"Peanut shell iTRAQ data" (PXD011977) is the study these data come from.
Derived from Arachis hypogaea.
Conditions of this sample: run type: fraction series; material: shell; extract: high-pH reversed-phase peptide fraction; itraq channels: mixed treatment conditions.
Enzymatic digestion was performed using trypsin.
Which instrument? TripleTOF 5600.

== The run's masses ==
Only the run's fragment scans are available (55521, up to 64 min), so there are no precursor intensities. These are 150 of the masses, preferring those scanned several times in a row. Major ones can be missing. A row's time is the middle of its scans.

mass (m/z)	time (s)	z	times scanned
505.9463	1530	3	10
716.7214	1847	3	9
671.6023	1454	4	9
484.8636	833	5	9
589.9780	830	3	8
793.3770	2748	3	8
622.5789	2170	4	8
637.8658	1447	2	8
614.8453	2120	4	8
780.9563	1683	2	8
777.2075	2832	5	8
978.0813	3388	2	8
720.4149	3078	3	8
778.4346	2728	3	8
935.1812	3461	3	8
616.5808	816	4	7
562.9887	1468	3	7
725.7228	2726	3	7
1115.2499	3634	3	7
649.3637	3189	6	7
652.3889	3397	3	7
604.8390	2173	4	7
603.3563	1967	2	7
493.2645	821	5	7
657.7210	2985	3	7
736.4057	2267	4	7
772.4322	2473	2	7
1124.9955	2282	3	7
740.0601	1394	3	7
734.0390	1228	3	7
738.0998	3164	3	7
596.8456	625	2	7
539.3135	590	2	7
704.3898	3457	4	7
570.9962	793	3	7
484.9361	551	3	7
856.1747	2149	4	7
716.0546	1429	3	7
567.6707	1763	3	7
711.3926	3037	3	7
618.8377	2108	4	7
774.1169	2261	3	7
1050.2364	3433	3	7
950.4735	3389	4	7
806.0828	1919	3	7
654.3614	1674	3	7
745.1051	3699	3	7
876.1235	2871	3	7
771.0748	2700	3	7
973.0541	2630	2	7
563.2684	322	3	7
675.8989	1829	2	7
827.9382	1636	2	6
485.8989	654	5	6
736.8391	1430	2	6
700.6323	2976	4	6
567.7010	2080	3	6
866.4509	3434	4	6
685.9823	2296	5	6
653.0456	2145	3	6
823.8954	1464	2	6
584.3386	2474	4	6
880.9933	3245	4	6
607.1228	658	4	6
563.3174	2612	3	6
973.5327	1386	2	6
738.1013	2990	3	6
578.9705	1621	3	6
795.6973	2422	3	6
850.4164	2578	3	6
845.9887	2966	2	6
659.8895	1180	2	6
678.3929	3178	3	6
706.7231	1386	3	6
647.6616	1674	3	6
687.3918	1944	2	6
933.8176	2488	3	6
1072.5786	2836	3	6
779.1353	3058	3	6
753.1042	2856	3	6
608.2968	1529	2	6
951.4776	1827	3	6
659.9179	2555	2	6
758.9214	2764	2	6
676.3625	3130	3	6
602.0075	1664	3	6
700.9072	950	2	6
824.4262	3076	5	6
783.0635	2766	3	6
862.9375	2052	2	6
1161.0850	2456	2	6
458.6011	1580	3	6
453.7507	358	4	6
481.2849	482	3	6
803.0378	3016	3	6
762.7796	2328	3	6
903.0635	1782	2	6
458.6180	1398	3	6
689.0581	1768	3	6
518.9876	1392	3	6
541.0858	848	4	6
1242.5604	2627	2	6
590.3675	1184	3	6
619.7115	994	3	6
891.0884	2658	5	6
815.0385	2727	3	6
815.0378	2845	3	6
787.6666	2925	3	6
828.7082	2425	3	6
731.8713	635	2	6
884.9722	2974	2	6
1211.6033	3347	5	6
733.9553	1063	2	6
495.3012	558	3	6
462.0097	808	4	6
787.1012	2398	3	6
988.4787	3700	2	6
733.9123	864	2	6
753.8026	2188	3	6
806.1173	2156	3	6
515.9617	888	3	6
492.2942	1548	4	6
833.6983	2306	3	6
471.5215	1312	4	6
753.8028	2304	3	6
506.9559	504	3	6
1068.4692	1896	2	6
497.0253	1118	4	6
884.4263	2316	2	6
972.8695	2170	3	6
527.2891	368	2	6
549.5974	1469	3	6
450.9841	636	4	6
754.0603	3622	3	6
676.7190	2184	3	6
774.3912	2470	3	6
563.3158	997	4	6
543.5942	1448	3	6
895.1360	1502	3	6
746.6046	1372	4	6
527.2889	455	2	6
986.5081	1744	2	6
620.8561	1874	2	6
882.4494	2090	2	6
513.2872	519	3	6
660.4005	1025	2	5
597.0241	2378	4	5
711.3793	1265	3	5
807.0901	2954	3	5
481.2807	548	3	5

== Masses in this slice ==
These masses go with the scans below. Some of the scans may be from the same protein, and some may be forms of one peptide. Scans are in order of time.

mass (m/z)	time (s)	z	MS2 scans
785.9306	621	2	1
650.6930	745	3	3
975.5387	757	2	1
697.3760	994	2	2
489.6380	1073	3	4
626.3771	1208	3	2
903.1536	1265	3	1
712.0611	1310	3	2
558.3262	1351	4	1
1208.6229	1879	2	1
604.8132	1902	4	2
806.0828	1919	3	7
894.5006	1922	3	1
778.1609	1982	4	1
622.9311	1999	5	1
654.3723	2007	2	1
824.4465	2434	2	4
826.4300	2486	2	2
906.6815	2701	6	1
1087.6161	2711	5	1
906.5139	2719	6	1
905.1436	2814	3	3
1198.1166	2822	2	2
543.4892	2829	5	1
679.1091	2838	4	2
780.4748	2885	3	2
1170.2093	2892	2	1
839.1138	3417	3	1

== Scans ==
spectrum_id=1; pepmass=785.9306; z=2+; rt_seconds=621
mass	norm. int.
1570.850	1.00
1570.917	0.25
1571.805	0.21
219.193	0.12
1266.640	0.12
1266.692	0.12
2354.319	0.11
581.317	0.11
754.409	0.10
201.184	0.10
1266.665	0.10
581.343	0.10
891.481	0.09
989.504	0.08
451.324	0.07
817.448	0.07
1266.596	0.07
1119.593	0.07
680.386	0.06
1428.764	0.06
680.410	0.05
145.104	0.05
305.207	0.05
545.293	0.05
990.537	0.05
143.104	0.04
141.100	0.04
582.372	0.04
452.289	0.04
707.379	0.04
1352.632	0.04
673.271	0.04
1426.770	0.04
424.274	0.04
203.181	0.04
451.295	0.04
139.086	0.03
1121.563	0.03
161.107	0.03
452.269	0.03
Match: (+304.21)-FEVHGDMK(+304.21)
How sure: 99%
Alternatives: none found
Protein: Isopropylmalate dehydrogenase-like domain-containing protein (Ahy_Scaffold1g107188, A0A444WUX6)
What each peak is: 1570.850: precursor, 581.317: b2, 754.409: y4, 891.481: y5, 989.504: b6, 451.324: y1, 817.448: b4, 1119.593: y7, 680.386: b3, 990.537: y6, 452.289: b1

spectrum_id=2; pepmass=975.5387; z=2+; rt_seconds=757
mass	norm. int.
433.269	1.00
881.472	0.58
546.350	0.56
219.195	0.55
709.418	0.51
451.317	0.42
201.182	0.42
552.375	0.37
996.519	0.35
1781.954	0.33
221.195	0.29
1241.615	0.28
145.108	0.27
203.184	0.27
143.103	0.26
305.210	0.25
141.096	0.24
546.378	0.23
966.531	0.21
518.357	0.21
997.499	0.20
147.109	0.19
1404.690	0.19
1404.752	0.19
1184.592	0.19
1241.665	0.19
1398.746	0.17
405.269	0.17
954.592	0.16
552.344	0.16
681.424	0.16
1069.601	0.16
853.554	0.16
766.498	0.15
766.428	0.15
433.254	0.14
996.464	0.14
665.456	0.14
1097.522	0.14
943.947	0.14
Match: (+304.21)-QLYGDN(+0.98)TSTITK(+304.21)
How sure: 98%
Alternatives: none found
Protein: Lipoxygenase (Ahy_B09g095845, A0A444XH89)
What each peak is: 433.269: b1, 881.472: b5, 546.350: b2, 709.418: b3, 451.317: y1, 552.375: y2, 305.210: intact tag, 966.531: precursor-18^2, 518.357: a2, 1404.690: y10, 1184.592: b8, 1241.665: y9, 405.269: a1, 954.592: y6, 681.424: a3, 1069.601: y7, 766.498: y4, 766.428: b4, 665.456: y3, 1097.522: b7

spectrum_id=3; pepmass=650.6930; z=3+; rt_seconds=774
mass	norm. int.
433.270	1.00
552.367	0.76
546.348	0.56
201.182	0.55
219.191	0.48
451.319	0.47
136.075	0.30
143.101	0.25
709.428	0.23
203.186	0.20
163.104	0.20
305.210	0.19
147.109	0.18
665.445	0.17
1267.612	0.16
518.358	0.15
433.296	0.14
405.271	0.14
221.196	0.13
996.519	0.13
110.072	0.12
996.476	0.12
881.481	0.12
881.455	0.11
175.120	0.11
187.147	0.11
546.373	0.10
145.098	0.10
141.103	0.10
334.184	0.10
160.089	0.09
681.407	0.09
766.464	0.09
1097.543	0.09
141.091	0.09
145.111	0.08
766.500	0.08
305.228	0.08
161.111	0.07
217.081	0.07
The same neutral mass as scan 2, at another charge and at about the same time. Recurring here: scan 2's b2, b3, b5, b7, y1, y2, y3 and y4.
Match: (+304.21)-QLYGDN(+0.98)TSTITK(+304.21)
How sure: 99%
Alternatives: none found
Protein: Lipoxygenase (Ahy_B09g095845, A0A444XH89)
What each peak is: 433.270: b1, 552.367: y2, 546.348: b2, 451.319: y1, 136.075: Imm-Y, 709.428: b3, 305.210: intact tag, 665.445: y3, 1267.612: b9-18, 518.358: a2, 405.271: a1, 996.476: b6, 881.455: b5, 1097.543: b7, 766.500: y4, 217.081: int. N(+0.98)T

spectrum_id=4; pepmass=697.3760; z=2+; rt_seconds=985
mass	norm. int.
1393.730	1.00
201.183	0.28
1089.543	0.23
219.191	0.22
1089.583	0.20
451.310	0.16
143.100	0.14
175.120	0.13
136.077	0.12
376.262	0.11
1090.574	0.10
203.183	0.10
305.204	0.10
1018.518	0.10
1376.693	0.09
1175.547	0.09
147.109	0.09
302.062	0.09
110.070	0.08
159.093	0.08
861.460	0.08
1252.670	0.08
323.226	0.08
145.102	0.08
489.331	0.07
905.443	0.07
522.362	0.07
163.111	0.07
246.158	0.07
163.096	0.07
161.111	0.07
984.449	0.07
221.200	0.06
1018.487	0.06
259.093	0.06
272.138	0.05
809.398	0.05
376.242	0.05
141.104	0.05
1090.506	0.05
Match: (+304.21)-ALENEMLNR
How sure: 90%
Alternatives: none found
Protein: Sucrose synthase (Ahy_B03g065216, A0A445A116)
What each peak is: 1393.730: precursor, 175.120: y1, 861.460: b5, 489.331: b2, 1018.487: y8, 272.138: y2-17, 376.242: b1

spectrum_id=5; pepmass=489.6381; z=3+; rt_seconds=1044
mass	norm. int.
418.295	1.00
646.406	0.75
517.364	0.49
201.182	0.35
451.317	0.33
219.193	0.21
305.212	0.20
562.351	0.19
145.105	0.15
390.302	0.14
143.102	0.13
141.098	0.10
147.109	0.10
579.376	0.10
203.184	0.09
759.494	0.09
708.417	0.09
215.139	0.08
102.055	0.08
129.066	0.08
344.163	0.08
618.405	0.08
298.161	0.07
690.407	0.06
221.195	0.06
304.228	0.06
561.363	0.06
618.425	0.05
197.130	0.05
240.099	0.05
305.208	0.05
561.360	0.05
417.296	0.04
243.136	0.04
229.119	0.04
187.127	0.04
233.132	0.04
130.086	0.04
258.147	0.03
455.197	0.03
Match: (+304.21)-LVEIEQK(+304.21)
How sure: 99%
Alternatives: none found
Protein: Lipoxygenase (Ahy_B09g095845, A0A444XH89)
What each peak is: 418.295: b1, 646.406: b3, 517.364: b2, 451.317: y1, 305.212: intact tag, 562.351: y2-17, 390.302: a1, 579.376: y2, 759.494: b4, 708.417: y3, 215.139: int. EI-28, 102.055: Imm-E, 618.405: a3, 690.407: y3-18, 561.363: y2-18, 243.136: int. EI, 229.119: int. VE

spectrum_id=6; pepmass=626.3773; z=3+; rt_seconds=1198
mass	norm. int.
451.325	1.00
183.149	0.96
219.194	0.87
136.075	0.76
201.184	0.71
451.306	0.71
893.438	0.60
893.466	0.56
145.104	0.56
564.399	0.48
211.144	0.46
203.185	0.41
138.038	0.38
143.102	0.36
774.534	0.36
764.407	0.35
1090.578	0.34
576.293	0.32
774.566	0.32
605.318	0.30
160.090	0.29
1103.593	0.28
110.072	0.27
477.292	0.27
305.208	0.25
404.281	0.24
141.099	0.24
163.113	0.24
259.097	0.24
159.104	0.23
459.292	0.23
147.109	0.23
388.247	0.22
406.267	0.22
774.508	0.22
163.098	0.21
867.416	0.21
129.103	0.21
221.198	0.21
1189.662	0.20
Match: (+304.21)-TAASEEPIPIIK(+304.21)
How sure: 99%
Alternatives: none found
Protein: MHD domain-containing protein (Ahy_B01g055086, A0A445AV21)
What each peak is: 451.325: y1, 893.438: b6, 564.399: y2, 774.534: y4, 764.407: b5, 1103.593: b8, 477.292: b2, 459.292: b2-18, 406.267: b1

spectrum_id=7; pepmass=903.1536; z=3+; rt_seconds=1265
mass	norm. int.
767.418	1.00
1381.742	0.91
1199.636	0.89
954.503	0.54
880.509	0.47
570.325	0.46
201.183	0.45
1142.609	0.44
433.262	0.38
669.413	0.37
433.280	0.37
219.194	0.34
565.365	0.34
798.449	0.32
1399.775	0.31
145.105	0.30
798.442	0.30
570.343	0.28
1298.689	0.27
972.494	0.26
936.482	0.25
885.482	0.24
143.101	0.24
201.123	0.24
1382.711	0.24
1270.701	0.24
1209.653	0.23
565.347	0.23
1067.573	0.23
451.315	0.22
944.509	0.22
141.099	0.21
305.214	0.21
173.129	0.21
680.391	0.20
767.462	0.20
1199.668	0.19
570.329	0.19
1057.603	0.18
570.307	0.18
Match: (+304.21)-QHVESSLGGVTVEEAISN(+0.98)NK(+304.21)
How sure: 95%
Alternatives: none found
Protein: Lipoxygenase (Ahy_B09g095845, A0A444XH89)
What each peak is: 767.418: y4, 1381.742: b11-18, 1199.636: b9, 954.503: b6-18, 880.509: y5, 1142.609: b8, 433.280: b1, 565.365: y2, 1399.775: b11, 798.442: b4, 1298.689: b10, 972.494: b6, 885.482: b5, 201.123: int. SL, 1382.711: b11-17, 1270.701: a10, 1067.573: b7-18, 451.315: y1, 944.509: a6, 305.214: intact tag, 173.129: int. SL-28, 680.391: y3, 570.329: b2

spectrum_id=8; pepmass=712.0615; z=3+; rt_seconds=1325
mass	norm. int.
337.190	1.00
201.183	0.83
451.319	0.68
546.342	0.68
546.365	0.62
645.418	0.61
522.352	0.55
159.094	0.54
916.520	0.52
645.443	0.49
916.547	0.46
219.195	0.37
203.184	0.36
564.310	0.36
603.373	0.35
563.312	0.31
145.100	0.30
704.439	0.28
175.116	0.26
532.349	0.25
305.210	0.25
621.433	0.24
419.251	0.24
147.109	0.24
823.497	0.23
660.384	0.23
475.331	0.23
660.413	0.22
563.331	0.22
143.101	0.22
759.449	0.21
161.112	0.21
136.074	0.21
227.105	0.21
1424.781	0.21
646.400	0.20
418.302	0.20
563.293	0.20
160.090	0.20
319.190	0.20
Match: (+304.21)-GGLATPM(+15.99)GGGVSSLNVQLR
How sure: 90%
Alternatives: none found
Protein: Isopropylmalate dehydrogenase-like domain-containing protein (Ahy_Scaffold1g107188, A0A444WUX6)
What each peak is: 916.520: y8, 603.373: b4, 175.116: y1, 532.349: b3, 305.210: intact tag, 419.251: b2

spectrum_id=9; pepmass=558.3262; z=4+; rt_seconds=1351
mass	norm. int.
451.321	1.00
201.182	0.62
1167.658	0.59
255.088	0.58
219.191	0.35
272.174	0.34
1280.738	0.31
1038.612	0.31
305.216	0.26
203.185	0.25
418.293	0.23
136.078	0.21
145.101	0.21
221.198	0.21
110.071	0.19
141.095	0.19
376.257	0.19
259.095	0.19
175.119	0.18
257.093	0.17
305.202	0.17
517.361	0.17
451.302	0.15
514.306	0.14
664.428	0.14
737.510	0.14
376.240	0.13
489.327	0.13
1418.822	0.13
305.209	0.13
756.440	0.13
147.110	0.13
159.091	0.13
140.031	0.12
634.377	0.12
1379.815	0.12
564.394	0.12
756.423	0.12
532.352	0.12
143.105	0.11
Match: (+304.21)-K(+304.21)WDEIVEDGVK(+304.21)
How sure: 99%
Alternatives: none found
Protein: Small ribosomal subunit protein mS35 mitochondrial conserved domain-containing protein (Ahy_A03g010261, A0A445DLP5)
What each peak is: 451.321: y1, 1167.658: b4, 1280.738: b5, 1038.612: b3, 737.510: b1, 305.209: intact tag, 159.091: Imm-W, 1379.815: b6

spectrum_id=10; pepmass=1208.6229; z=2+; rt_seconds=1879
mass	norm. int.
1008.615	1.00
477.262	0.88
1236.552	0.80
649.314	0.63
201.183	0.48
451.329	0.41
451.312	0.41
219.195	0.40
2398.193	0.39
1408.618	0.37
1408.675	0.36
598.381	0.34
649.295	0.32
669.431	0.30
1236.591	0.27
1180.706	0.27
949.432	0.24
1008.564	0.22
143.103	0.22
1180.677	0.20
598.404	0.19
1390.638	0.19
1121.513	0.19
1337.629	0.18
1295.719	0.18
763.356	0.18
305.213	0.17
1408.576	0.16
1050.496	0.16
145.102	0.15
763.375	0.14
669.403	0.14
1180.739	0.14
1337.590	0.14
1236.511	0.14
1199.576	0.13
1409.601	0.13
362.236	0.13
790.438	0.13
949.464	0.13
Match: (+304.21)-GDGDNWTADTAPIEAFK(+304.21)
How sure: 99%
Alternatives: none found
Protein: Lipoxygenase (Ahy_B09g095845, A0A444XH89)
What each peak is: 1008.615: y6, 477.262: b2, 1236.552: b9, 649.314: b4, 451.312: y1, 1408.618: b11, 598.381: y2, 669.431: y3, 949.432: b6, 1180.677: y8, 1390.638: b11-18, 1121.513: b8, 1295.719: y9, 763.356: b5, 305.213: intact tag, 1050.496: b7, 1337.590: b10, 362.236: b1

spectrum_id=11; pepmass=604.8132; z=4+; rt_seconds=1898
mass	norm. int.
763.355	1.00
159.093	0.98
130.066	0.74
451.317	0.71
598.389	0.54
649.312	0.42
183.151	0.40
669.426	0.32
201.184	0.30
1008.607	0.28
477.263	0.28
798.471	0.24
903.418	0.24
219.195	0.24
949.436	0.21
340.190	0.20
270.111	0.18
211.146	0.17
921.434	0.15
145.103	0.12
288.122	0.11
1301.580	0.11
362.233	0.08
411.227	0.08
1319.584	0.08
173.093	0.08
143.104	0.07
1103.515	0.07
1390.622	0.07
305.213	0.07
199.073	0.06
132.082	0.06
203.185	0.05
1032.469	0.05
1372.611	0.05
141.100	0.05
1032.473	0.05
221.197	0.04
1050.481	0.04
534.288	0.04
Same neutral mass as scan 10, at another charge and at about the same time. Recurring here: scan 10's b4, b5, b6, b7, y1, y2, y3 and y6.
Match: (+304.21)-GDGDNWTADTAPIEAFK(+304.21)
How sure: 99%
Alternatives: none found
Protein: Lipoxygenase (Ahy_B09g095845, A0A444XH89)
What each peak is: 763.355: b5, 159.093: Imm-W, 451.317: y1, 598.389: y2, 649.312: b4, 183.151: int. PI-28, 669.426: y3, 1008.607: y6, 477.263: b2, 798.471: y4, 949.436: b6, 340.190: int. PIE, 270.111: int. TAD-18, 211.146: int. PI, 921.434: a6, 288.122: int. TAD, 362.233: b1, 411.227: int. APIE, 1319.584: b10-18, 173.093: int. TA, 1103.515: b8-18, 1390.622: b11-18, 305.213: intact tag, 1032.469: b7-18, 1050.481: b7, 534.288: b3

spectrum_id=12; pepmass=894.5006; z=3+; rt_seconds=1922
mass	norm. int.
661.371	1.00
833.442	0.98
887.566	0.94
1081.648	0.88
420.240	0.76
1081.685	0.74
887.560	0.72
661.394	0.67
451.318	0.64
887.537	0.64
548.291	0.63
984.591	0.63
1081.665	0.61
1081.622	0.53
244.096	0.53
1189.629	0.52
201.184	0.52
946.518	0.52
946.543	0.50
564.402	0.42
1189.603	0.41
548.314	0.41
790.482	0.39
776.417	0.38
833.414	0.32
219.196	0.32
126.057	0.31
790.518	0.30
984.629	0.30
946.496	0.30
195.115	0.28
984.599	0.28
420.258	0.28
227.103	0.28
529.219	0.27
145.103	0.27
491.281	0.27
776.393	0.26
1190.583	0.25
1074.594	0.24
Match: (+304.21)-DAGINGIQDVEALPPPPEIK(+304.21)
How sure: 99%
Alternatives: none found
Protein: diphosphomevalonate decarboxylase (Ahy_B09g099766, A0A444XUN0)
What each peak is: 661.371: b4, 1081.648: y7, 420.240: b1, 887.560: y5, 451.318: y1, 548.291: b3, 564.402: y2, 790.482: y4, 984.599: y6, 491.281: b2

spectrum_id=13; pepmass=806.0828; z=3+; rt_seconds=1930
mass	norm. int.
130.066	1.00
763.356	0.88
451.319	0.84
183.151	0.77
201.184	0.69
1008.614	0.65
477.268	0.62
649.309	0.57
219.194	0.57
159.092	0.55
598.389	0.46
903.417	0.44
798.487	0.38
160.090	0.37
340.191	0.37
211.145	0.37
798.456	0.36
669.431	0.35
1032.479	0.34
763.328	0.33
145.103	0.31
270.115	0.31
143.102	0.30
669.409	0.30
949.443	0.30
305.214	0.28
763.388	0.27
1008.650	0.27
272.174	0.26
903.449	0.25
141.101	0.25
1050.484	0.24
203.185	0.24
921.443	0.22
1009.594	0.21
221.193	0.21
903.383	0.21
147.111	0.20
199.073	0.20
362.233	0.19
The same neutral mass as scan 11, in a different charge state. The peaks in common include that scan's b5, b6, b7, y1, y2, y3, y4 and y6.
Match: (+304.21)-GDGDNWTADTAPIEAFK(+304.21)
How sure: 99%
Alternatives: none found
Protein: Lipoxygenase (Ahy_B09g095845, A0A444XH89)
What each peak is: 763.356: b5, 451.319: y1, 1008.614: y6, 477.268: b2, 649.309: b4, 159.092: Imm-W, 598.389: y2, 340.191: int. PIE, 798.456: y4, 669.431: y3, 1032.479: b7-18, 949.443: b6, 305.214: intact tag, 1050.484: b7, 921.443: a6, 362.233: b1

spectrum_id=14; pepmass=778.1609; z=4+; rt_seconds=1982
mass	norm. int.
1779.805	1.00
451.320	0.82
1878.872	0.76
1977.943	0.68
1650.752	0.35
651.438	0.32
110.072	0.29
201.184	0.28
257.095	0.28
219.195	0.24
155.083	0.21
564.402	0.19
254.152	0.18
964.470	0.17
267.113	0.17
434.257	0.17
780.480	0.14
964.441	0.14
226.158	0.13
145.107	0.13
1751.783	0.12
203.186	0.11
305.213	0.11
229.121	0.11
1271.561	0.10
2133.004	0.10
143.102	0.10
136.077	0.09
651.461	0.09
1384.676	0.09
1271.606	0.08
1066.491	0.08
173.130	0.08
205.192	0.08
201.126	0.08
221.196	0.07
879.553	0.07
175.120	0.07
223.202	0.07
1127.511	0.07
Match: (+304.21)-ENTEGEYSGLEHEVVPGVVESLK(+304.21)
How sure: 99%
Alternatives: none found
Protein: Isopropylmalate dehydrogenase-like domain-containing protein (Ahy_Scaffold1g107188, A0A444WUX6)
What each peak is: 1779.805: b13, 451.320: y1, 1878.872: b14, 1977.943: b15, 1650.752: b12, 651.438: y3, 110.072: Imm-H, 155.083: int. PG, 564.402: y2, 254.152: int. VPG, 434.257: b1, 780.480: y4, 964.441: b6, 226.158: y1^2, 305.213: intact tag, 229.121: int. EV, 1271.561: b9, 136.077: Imm-Y, 1384.676: b10, 1066.491: b17^2, 879.553: y5, 1127.511: b7

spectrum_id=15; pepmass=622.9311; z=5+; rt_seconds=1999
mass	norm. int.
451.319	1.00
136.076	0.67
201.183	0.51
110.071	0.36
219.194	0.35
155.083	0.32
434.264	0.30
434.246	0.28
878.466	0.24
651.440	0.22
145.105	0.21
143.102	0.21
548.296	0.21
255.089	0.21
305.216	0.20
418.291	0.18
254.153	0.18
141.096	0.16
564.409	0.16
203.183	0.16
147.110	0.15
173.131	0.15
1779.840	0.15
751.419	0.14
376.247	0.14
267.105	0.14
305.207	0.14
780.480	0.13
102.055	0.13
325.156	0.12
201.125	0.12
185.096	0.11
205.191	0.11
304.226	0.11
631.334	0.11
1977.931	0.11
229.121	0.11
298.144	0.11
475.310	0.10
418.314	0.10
Match: (+304.21)-ENTEGEYSGLEHEVVPGVVESLK(+304.21) selected as M+1
How sure: 90%
Alternatives: none found
Protein: Isopropylmalate dehydrogenase-like domain-containing protein (Ahy_Scaffold1g107188, A0A444WUX6)
What each peak is: 451.319: y1, 136.076: Imm-Y, 110.071: Imm-H, 651.440: y3, 548.296: b2, 305.216: intact tag, 564.409: y2, 780.480: y4, 102.055: Imm-E, 631.334: b3-18, 1977.931: b15

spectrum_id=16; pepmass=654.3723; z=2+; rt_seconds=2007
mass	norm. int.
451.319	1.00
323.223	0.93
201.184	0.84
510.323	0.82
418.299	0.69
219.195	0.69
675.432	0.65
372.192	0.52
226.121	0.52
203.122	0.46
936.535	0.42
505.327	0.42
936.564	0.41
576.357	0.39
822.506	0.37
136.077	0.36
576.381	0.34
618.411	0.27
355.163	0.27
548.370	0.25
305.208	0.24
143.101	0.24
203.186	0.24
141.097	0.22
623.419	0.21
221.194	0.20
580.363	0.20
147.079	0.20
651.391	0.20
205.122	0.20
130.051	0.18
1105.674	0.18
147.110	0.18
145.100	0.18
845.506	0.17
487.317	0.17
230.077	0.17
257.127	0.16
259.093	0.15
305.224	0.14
Match: (+304.21)-LSAVFNPQQ
How sure: 99%
Alternatives: none found
Protein: Transmembrane protein (Ahy_A03g010258, A0A445DLS6)
What each peak is: 418.299: b1, 675.432: b4, 372.192: y3, 936.535: b6, 505.327: b2, 576.357: b3, 822.506: b5, 355.163: y3-17, 548.370: a3, 147.079: y1, 130.051: y1-17, 487.317: b2-18

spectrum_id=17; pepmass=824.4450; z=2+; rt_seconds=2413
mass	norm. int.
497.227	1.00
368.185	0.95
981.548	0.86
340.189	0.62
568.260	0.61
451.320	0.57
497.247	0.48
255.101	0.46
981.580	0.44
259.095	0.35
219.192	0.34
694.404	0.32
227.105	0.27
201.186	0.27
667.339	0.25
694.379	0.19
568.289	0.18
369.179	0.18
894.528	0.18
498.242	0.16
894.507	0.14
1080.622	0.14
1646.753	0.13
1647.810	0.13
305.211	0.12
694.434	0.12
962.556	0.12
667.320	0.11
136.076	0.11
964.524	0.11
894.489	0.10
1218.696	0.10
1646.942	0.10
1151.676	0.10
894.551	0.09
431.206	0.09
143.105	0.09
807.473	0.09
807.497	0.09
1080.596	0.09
Match: not identified

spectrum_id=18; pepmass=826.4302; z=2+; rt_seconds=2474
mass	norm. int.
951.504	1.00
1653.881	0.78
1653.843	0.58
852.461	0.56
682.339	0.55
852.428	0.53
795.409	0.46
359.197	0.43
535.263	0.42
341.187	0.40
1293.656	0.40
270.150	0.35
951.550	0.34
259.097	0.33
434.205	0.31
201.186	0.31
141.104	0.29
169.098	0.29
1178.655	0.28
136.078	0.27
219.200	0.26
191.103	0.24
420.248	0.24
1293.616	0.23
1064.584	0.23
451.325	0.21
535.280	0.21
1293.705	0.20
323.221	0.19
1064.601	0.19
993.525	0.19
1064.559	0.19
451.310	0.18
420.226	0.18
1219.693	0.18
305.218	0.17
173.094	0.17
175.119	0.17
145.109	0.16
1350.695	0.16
Match: (+304.21)-DDFLGVINDPATA
How sure: 99%
Alternatives: none found
Protein: DNA-directed RNA polymerase subunit (Ahy_A03g010433, A0A445DM75)
What each peak is: 951.504: b6, 682.339: b3, 852.428: b5, 795.409: b4, 359.197: y4, 535.263: b2, 341.187: y4-18, 1293.656: b9, 1178.655: b8, 191.103: y2, 1064.601: b7, 173.094: y2-18

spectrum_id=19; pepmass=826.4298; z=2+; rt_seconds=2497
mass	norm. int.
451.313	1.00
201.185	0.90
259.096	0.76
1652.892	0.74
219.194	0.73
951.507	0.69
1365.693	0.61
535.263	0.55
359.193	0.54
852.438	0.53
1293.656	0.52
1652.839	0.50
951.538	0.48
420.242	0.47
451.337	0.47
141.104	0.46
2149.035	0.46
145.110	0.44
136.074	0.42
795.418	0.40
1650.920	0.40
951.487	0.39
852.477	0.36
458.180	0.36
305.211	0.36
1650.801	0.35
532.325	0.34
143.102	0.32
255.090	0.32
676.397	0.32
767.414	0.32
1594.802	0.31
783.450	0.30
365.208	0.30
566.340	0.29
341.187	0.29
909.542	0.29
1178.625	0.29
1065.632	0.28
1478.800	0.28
Same precursor as scan 18 and at about the same time. Shared peaks include that scan's b2, b4, b5, b6, b9 and y4.
Match: (+304.21)-DDFLGVINDPATA
How sure: 99%
Alternatives: none found
Protein: DNA-directed RNA polymerase subunit (Ahy_A03g010433, A0A445DM75)
What each peak is: 951.507: b6, 535.263: b2, 359.193: y4, 852.438: b5, 1293.656: b9, 420.242: b1, 795.418: b4, 305.211: intact tag, 341.187: y4-18, 1178.625: b8

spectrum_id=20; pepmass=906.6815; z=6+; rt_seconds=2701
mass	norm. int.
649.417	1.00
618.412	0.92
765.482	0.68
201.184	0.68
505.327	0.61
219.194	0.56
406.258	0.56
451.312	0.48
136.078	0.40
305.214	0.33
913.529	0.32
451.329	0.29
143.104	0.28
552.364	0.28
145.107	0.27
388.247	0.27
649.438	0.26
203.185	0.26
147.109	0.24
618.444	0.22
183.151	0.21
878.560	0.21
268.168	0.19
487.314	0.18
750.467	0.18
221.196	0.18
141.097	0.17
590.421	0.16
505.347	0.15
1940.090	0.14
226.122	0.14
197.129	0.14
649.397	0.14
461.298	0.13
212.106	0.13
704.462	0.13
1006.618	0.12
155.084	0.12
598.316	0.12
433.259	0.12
Match: (+304.21)-TVLFLQN(+0.98)DGTLK(+304.21)PVAIELSK(+304.21)PNPQGDNYGPISTVYTPTK(+304.21) selected as M+1
How sure: 35%
Alternatives: (+304.21)-TVLFLQNDGTLK(+304.21)PVAIELSK(+304.21)PN(+0.98)PQGDNYGPISTVYTPTK(+304.21) selected as M+1 [35%]; another sequence or form [30%]
Protein: Lipoxygenase (Ahy_B09g095845, A0A444XH89), if the peptide is right
What each peak is under the best match: 649.417: y3, 618.412: b3, 765.482: b4, 505.327: b2, 406.258: b1, 451.312: y1, 136.078: Imm-Y, 305.214: intact tag, 913.529: y5, 552.364: y2, 878.560: b5, 268.168: y2-17^2, 487.314: b2-18, 750.467: y4, 590.421: a3, 197.129: int. PV, 704.462: int. GTLK(+304.21), 1006.618: b6

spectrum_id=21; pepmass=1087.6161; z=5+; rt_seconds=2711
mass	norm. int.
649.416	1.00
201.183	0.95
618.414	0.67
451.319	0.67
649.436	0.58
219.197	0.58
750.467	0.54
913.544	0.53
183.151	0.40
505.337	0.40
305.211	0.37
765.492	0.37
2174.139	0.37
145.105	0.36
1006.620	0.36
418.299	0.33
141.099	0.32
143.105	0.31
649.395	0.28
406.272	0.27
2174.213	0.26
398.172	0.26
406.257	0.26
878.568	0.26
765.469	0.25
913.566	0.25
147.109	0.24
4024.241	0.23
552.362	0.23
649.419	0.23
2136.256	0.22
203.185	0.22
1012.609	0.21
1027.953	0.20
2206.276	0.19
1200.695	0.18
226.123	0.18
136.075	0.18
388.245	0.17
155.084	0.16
Match: (+304.21)-TVLFLQNDGTLK(+304.21)PVAIELSK(+304.21)PNPQGDNYGPISTVYTPTK(+304.21) selected as M+1
How sure: 35%
Alternatives: (+304.21)-TVLFLQN(+0.98)DGTLK(+304.21)PVAIELSK(+304.21)PNPQGDNYGPISTVYTPTK(+304.21) [20%]; (+304.21)-TVLFLQNDGTLK(+304.21)PVAIELSK(+304.21)PN(+0.98)PQGDNYGPISTVYTPTK(+304.21) [10%]; (+304.21)-TVLFLQNDGTLK(+304.21)PVAIELSK(+304.21)PNPQGDN(+0.98)YGPISTVYTPTK(+304.21) [10%]; another sequence or form [25%]
Protein: Lipoxygenase (Ahy_B09g095845, A0A444XH89), if the peptide is right
What each peak is under the best match: 618.414: b3, 451.319: y1, 750.467: y4, 913.544: y5, 505.337: b2, 305.211: intact tag, 765.492: b4, 1006.620: b6, 406.257: b1, 878.568: b5, 552.362: y2, 649.419: y3, 1012.609: y6, 2206.276: b15, 1200.695: y8, 136.075: Imm-Y

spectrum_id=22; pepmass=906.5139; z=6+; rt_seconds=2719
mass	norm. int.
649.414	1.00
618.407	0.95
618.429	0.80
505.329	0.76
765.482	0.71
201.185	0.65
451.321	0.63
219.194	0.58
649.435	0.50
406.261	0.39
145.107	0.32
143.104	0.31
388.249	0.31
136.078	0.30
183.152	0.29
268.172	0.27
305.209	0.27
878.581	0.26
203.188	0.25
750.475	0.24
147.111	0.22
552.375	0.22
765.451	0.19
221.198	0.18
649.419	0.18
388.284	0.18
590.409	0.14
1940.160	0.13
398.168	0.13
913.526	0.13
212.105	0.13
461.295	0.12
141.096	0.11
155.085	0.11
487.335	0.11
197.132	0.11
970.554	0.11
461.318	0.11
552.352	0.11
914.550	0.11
Match: (+304.21)-TVLFLQN(+0.98)DGTLK(+304.21)PVAIELSK(+304.21)PNPQGDNYGPISTVYTPTK(+304.21)
How sure: 55%
Alternatives: (+304.21)-TVLFLQNDGTLK(+304.21)PVAIELSK(+304.21)PNPQGDNYGPISTVYTPTK(+304.21) selected as M+1 [15%]; (+304.21)-TVLFLQ(+0.98)NDGTLK(+304.21)PVAIELSK(+304.21)PNPQGDNYGPISTVYTPTK(+304.21) [5%]; (+304.21)-TVLFLQNDGTLK(+304.21)PVAIELSK(+304.21)PNPQGDN(+0.98)YGPISTVYTPTK(+304.21) [5%]; another sequence or form [20%]
Protein: Lipoxygenase (Ahy_B09g095845, A0A444XH89), if the peptide is right
What each peak is under the best match: 618.407: b3, 505.329: b2, 765.482: b4, 451.321: y1, 406.261: b1, 136.078: Imm-Y, 268.172: y2-17^2, 878.581: b5, 750.475: y4, 552.375: y2, 649.419: y3, 590.409: a3, 1940.160: b12, 398.168: int. PQGD, 913.526: y5, 212.105: int. PN, 970.554: b12^2

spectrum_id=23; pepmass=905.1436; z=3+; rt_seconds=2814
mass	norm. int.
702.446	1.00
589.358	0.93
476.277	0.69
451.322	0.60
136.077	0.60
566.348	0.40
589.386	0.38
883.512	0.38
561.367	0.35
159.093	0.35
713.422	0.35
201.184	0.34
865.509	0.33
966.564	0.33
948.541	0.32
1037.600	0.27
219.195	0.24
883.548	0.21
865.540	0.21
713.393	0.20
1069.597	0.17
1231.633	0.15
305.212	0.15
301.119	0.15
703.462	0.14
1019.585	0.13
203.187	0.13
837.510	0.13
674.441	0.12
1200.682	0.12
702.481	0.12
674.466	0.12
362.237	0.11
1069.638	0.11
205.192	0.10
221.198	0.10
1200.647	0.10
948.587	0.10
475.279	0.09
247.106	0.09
Match: (+304.21)-GNLLYTAYGSN(+0.98)GQWGLFDK(+304.21)
How sure: 80%
Alternatives: (+304.21)-GNLLYTAYGSNGQWGLFDK(+304.21) selected as M+1 [5%]; another sequence or form [15%]
A deamidated peptide is hard to tell from a heavier isotope of the unmodified one.
Protein: Thylakoid lumenal 29 kDa protein, chloroplastic (Ahy_B07g086175, A0A444Y967)
What each peak is under the best match: 702.446: b4, 589.358: b3, 476.277: b2, 451.322: y1, 136.077: Imm-Y, 566.348: y2, 883.512: y5, 561.367: a3, 159.093: Imm-W, 713.422: y3, 865.509: b5, 966.564: b6, 948.541: b6-18, 1037.600: b7, 1069.597: y6, 305.212: intact tag, 1019.585: b7-18, 837.510: a5, 362.237: b1, 1200.647: b8

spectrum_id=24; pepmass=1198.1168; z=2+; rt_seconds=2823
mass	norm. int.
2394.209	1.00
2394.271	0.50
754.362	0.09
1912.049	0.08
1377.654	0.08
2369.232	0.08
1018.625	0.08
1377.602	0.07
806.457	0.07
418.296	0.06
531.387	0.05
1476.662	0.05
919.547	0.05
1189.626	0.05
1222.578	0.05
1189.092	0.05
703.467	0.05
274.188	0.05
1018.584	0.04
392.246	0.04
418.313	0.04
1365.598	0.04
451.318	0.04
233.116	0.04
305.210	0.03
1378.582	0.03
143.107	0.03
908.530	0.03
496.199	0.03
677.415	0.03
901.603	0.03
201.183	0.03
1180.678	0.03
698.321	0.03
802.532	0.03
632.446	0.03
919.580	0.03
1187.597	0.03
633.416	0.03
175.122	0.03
Match: (+304.21)-SATIEIVPYFTDSFGNSSR
How sure: 90%
Alternatives: none found
Protein: Serine/threonine-protein phosphatase 2A activator (Ahy_A03g017035, A0A445E5B9)
What each peak is: 754.362: y7, 1018.625: b7, 1377.602: y12, 806.457: b5, 1476.662: y13, 919.547: b6, 1189.092: precursor-18^2, 392.246: b1, 677.415: b4, 175.122: y1

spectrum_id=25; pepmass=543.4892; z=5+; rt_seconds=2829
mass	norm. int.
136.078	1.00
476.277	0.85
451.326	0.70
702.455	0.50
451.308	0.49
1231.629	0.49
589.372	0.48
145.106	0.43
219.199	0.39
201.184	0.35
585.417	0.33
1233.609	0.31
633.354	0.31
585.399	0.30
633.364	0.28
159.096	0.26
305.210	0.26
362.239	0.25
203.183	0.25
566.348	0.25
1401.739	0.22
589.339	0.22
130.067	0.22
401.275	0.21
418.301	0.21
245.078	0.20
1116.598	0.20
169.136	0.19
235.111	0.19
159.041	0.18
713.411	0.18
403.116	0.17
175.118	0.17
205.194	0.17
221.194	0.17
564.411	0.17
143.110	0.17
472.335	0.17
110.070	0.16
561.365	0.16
Match: (+304.21)-GNLLYTAYGSN(+0.98)GQWGLFDK(+304.21)
How sure: 75%
Alternatives: (+304.21)-GNLLYTAYGSNGQWGLFDK(+304.21) selected as M+1 [10%]; another sequence or form [15%]
A deamidated peptide is hard to tell from a heavier isotope of the unmodified one.
Protein: Thylakoid lumenal 29 kDa protein, chloroplastic (Ahy_B07g086175, A0A444Y967)
What each peak is under the best match: 136.078: Imm-Y, 476.277: b2, 451.326: y1, 702.455: b4, 589.372: b3, 159.096: Imm-W, 362.239: b1, 566.348: y2, 713.411: y3, 561.365: a3

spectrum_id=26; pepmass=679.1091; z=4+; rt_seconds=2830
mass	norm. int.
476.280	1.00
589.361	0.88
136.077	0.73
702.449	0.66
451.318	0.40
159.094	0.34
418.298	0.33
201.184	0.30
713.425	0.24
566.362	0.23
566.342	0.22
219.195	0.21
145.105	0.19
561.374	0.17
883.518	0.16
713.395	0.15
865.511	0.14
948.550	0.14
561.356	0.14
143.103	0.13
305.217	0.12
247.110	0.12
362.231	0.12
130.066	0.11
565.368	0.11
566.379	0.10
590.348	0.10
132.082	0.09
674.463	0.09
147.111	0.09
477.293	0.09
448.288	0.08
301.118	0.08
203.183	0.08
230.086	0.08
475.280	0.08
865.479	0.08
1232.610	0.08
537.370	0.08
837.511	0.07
Match: (+304.21)-GNLLYTAYGSN(+0.98)GQWGLFDK(+304.21)
How sure: 80%
Alternatives: (+304.21)-GNLLYTAYGSNGQWGLFDK(+304.21) selected as M+1 [5%]; another sequence or form [15%]
A deamidated peptide is hard to tell from a heavier isotope of the unmodified one.
Protein: Thylakoid lumenal 29 kDa protein, chloroplastic (Ahy_B07g086175, A0A444Y967)
What each peak is under the best match: 476.280: b2, 589.361: b3, 136.077: Imm-Y, 702.449: b4, 451.318: y1, 159.094: Imm-W, 713.425: y3, 566.342: y2, 561.374: a3, 883.518: y5, 865.511: b5, 948.550: b6-18, 362.231: b1, 448.288: a2, 837.511: a5

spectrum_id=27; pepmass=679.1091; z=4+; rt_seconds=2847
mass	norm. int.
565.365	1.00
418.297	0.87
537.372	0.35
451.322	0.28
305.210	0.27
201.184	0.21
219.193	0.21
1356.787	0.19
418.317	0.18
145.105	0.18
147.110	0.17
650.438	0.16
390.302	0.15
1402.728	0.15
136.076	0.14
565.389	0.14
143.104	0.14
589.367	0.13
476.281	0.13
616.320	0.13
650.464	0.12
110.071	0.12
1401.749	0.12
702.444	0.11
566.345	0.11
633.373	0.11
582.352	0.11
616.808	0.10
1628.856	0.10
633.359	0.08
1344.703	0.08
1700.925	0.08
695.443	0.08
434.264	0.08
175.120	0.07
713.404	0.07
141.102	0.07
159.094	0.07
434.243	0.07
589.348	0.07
Match: (+304.21)-GNLLYTAYGSN(+0.98)GQWGLFDK(+304.21)
How sure: 75%
Alternatives: (+304.21)-GNLLYTAYGSNGQWGLFDK(+304.21) selected as M+1 [5%]; (+304.21)-GNLLYTAYGSNGQ(+0.98)WGLFDK(+304.21) [5%]
A deamidated peptide is hard to tell from a heavier isotope of the unmodified one.
Protein: Thylakoid lumenal 29 kDa protein, chloroplastic (Ahy_B07g086175, A0A444Y967)
What each peak is under the best match: 451.322: y1, 305.210: intact tag, 136.076: Imm-Y, 589.367: b3, 476.281: b2, 702.444: b4, 566.345: y2, 1344.703: b10, 713.404: y3, 159.094: Imm-W

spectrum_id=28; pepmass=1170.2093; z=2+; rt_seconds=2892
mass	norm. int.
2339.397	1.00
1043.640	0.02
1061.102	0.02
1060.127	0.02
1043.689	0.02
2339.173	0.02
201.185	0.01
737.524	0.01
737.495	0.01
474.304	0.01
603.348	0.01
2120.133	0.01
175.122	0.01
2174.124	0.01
Match: (+304.21)-K(+304.21)ETLTDLTIIEVLSR
How sure: 90%
Alternatives: none found
Protein: Lipoxygenase (Ahy_B09g095845, A0A444XH89)
What each peak is: 2339.397: precursor, 1043.640: y9, 737.524: b1, 474.304: y4, 603.348: y5, 175.122: y1

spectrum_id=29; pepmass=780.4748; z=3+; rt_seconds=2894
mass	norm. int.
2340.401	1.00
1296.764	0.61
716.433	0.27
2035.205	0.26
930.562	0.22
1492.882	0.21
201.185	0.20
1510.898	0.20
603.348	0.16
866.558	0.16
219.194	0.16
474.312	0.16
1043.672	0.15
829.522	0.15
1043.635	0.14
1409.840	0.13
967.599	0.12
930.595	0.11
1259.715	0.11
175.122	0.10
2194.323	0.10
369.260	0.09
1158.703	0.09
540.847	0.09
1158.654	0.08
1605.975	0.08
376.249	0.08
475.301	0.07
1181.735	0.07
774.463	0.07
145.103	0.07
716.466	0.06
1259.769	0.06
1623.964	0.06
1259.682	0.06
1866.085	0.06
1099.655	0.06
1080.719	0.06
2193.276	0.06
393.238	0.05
Same neutral mass as scan 28, at another charge and at about the same time. Shared peaks include scan 28's y1, y4, y5 and y9.
Match: (+304.21)-K(+304.21)ETLTDLTIIEVLSR
How sure: 99%
Alternatives: none found
Protein: Lipoxygenase (Ahy_B09g095845, A0A444XH89)
What each peak is: 1296.764: b6, 716.433: y6, 930.562: y8, 1492.882: b8-18, 1510.898: b8, 603.348: y5, 866.558: b2, 474.312: y4, 829.522: y7, 1043.635: y9, 1409.840: b7, 967.599: b3, 1259.715: y11, 175.122: y1, 369.260: b1^2, 540.847: b4^2, 1158.654: y10, 1605.975: b9-18, 475.301: b3-18^2, 1181.735: b5, 774.463: precursor-18^3, 1623.964: b9, 1866.085: b11

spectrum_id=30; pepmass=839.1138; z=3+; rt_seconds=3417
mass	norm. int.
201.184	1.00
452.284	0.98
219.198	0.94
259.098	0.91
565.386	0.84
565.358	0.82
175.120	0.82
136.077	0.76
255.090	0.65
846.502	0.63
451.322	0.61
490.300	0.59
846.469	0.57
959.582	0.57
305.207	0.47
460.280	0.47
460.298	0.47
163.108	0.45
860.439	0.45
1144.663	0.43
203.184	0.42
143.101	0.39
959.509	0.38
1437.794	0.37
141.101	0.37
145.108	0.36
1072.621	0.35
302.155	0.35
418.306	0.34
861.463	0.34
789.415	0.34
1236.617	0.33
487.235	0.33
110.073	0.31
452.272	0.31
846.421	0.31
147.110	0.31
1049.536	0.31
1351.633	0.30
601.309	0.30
Match: (+304.21)-FIPFNQLDTFQADVDAITR
How sure: 90%
Alternatives: none found
Protein: non-specific serine/threonine protein kinase (Ahy_B08g094416, A0A444Y8U6)
What each peak is: 452.284: b1, 565.358: b2, 175.120: y1, 460.280: y4, 860.439: y8, 789.415: y7, 1236.617: y11, 1351.633: y12

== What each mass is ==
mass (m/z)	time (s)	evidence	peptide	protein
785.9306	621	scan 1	(+304.21)-FEVHGDMK(+304.21)	Isopropylmalate dehydrogenase-like domain-containing protein (A0A444WUX6)
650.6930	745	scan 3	(+304.21)-QLYGDN(+0.98)TSTITK(+304.21)	Lipoxygenase (A0A444XH89)
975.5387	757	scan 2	(+304.21)-QLYGDN(+0.98)TSTITK(+304.21)	Lipoxygenase (A0A444XH89)
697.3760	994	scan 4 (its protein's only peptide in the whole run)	(+304.21)-ALENEMLNR	Sucrose synthase (A0A445A116) (rests on one peptide)
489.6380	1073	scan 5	(+304.21)-LVEIEQK(+304.21)	Lipoxygenase (A0A444XH89)
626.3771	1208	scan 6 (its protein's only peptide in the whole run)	(+304.21)-TAASEEPIPIIK(+304.21)	MHD domain-containing protein (A0A445AV21) (rests on one peptide)
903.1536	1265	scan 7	(+304.21)-QHVESSLGGVTVEEAISN(+0.98)NK(+304.21)	Lipoxygenase (A0A444XH89)
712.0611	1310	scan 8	(+304.21)-GGLATPM(+15.99)GGGVSSLNVQLR	Isopropylmalate dehydrogenase-like domain-containing protein (A0A444WUX6)
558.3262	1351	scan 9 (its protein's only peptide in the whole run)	(+304.21)-K(+304.21)WDEIVEDGVK(+304.21)	Small ribosomal subunit protein mS35 mitochondrial conserved domain-containing protein (A0A445DLP5) (rests on one peptide)
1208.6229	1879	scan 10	(+304.21)-GDGDNWTADTAPIEAFK(+304.21)	Lipoxygenase (A0A444XH89)
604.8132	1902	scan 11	(+304.21)-GDGDNWTADTAPIEAFK(+304.21)	Lipoxygenase (A0A444XH89)
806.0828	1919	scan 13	(+304.21)-GDGDNWTADTAPIEAFK(+304.21)	Lipoxygenase (A0A444XH89)
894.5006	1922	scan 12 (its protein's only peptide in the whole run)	(+304.21)-DAGINGIQDVEALPPPPEIK(+304.21)	diphosphomevalonate decarboxylase (A0A444XUN0) (rests on one peptide)
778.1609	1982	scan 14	(+304.21)-ENTEGEYSGLEHEVVPGVVESLK(+304.21)	Isopropylmalate dehydrogenase-like domain-containing protein (A0A444WUX6)
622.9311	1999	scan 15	(+304.21)-ENTEGEYSGLEHEVVPGVVESLK(+304.21) selected as M+1	Isopropylmalate dehydrogenase-like domain-containing protein (A0A444WUX6)
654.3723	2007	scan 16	(+304.21)-LSAVFNPQQ	Transmembrane protein (A0A445DLS6)
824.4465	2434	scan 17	unassigned	-
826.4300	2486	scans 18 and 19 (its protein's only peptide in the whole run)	(+304.21)-DDFLGVINDPATA	DNA-directed RNA polymerase subunit (A0A445DM75) (rests on one peptide)
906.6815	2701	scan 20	(+304.21)-TVLFLQN(+0.98)DGTLK(+304.21)PVAIELSK(+304.21)PNPQGDNYGPISTVYTPTK(+304.21) selected as M+1 (only a guess)	Lipoxygenase (A0A444XH89), if the peptide is right
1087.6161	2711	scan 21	(+304.21)-TVLFLQNDGTLK(+304.21)PVAIELSK(+304.21)PNPQGDNYGPISTVYTPTK(+304.21) selected as M+1 (only a guess)	Lipoxygenase (A0A444XH89), if the peptide is right
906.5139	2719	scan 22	(+304.21)-TVLFLQN(+0.98)DGTLK(+304.21)PVAIELSK(+304.21)PNPQGDNYGPISTVYTPTK(+304.21) (uncertain)	Lipoxygenase (A0A444XH89), if the peptide is right
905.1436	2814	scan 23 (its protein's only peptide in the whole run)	(+304.21)-GNLLYTAYGSN(+0.98)GQWGLFDK(+304.21) (uncertain)	Thylakoid lumenal 29 kDa protein, chloroplastic (A0A444Y967) (rests on one peptide)
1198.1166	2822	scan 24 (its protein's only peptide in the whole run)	(+304.21)-SATIEIVPYFTDSFGNSSR	Serine/threonine-protein phosphatase 2A activator (A0A445E5B9) (rests on one peptide)
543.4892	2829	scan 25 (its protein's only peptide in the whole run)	(+304.21)-GNLLYTAYGSN(+0.98)GQWGLFDK(+304.21) (uncertain)	Thylakoid lumenal 29 kDa protein, chloroplastic (A0A444Y967) (rests on one peptide)
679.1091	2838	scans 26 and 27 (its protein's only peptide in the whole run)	(+304.21)-GNLLYTAYGSN(+0.98)GQWGLFDK(+304.21) (uncertain)	Thylakoid lumenal 29 kDa protein, chloroplastic (A0A444Y967) (rests on one peptide)
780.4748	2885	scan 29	(+304.21)-K(+304.21)ETLTDLTIIEVLSR	Lipoxygenase (A0A444XH89)
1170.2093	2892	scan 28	(+304.21)-K(+304.21)ETLTDLTIIEVLSR	Lipoxygenase (A0A444XH89)
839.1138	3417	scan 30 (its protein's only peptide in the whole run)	(+304.21)-FIPFNQLDTFQADVDAITR	non-specific serine/threonine protein kinase (A0A444Y8U6) (rests on one peptide)

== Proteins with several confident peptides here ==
- Scans 1, 8, 14 and 15: 3 peptides of Isopropylmalate dehydrogenase-like domain-containing protein (Ahy_Scaffold1g107188, A0A444WUX6). These scans cover residues 72-79, 98-116 and 148-170 of its 367 residues.
- Scans 2, 3, 5, 7, 10, 11, 13, 28 and 29: 5 peptides of Lipoxygenase (Ahy_B09g095845, A0A444XH89). These scans cover residues 401-432, 770-784, 796-812 and 818-824 of its 867 residues. Scans 20, 21 and 22 may belong here too.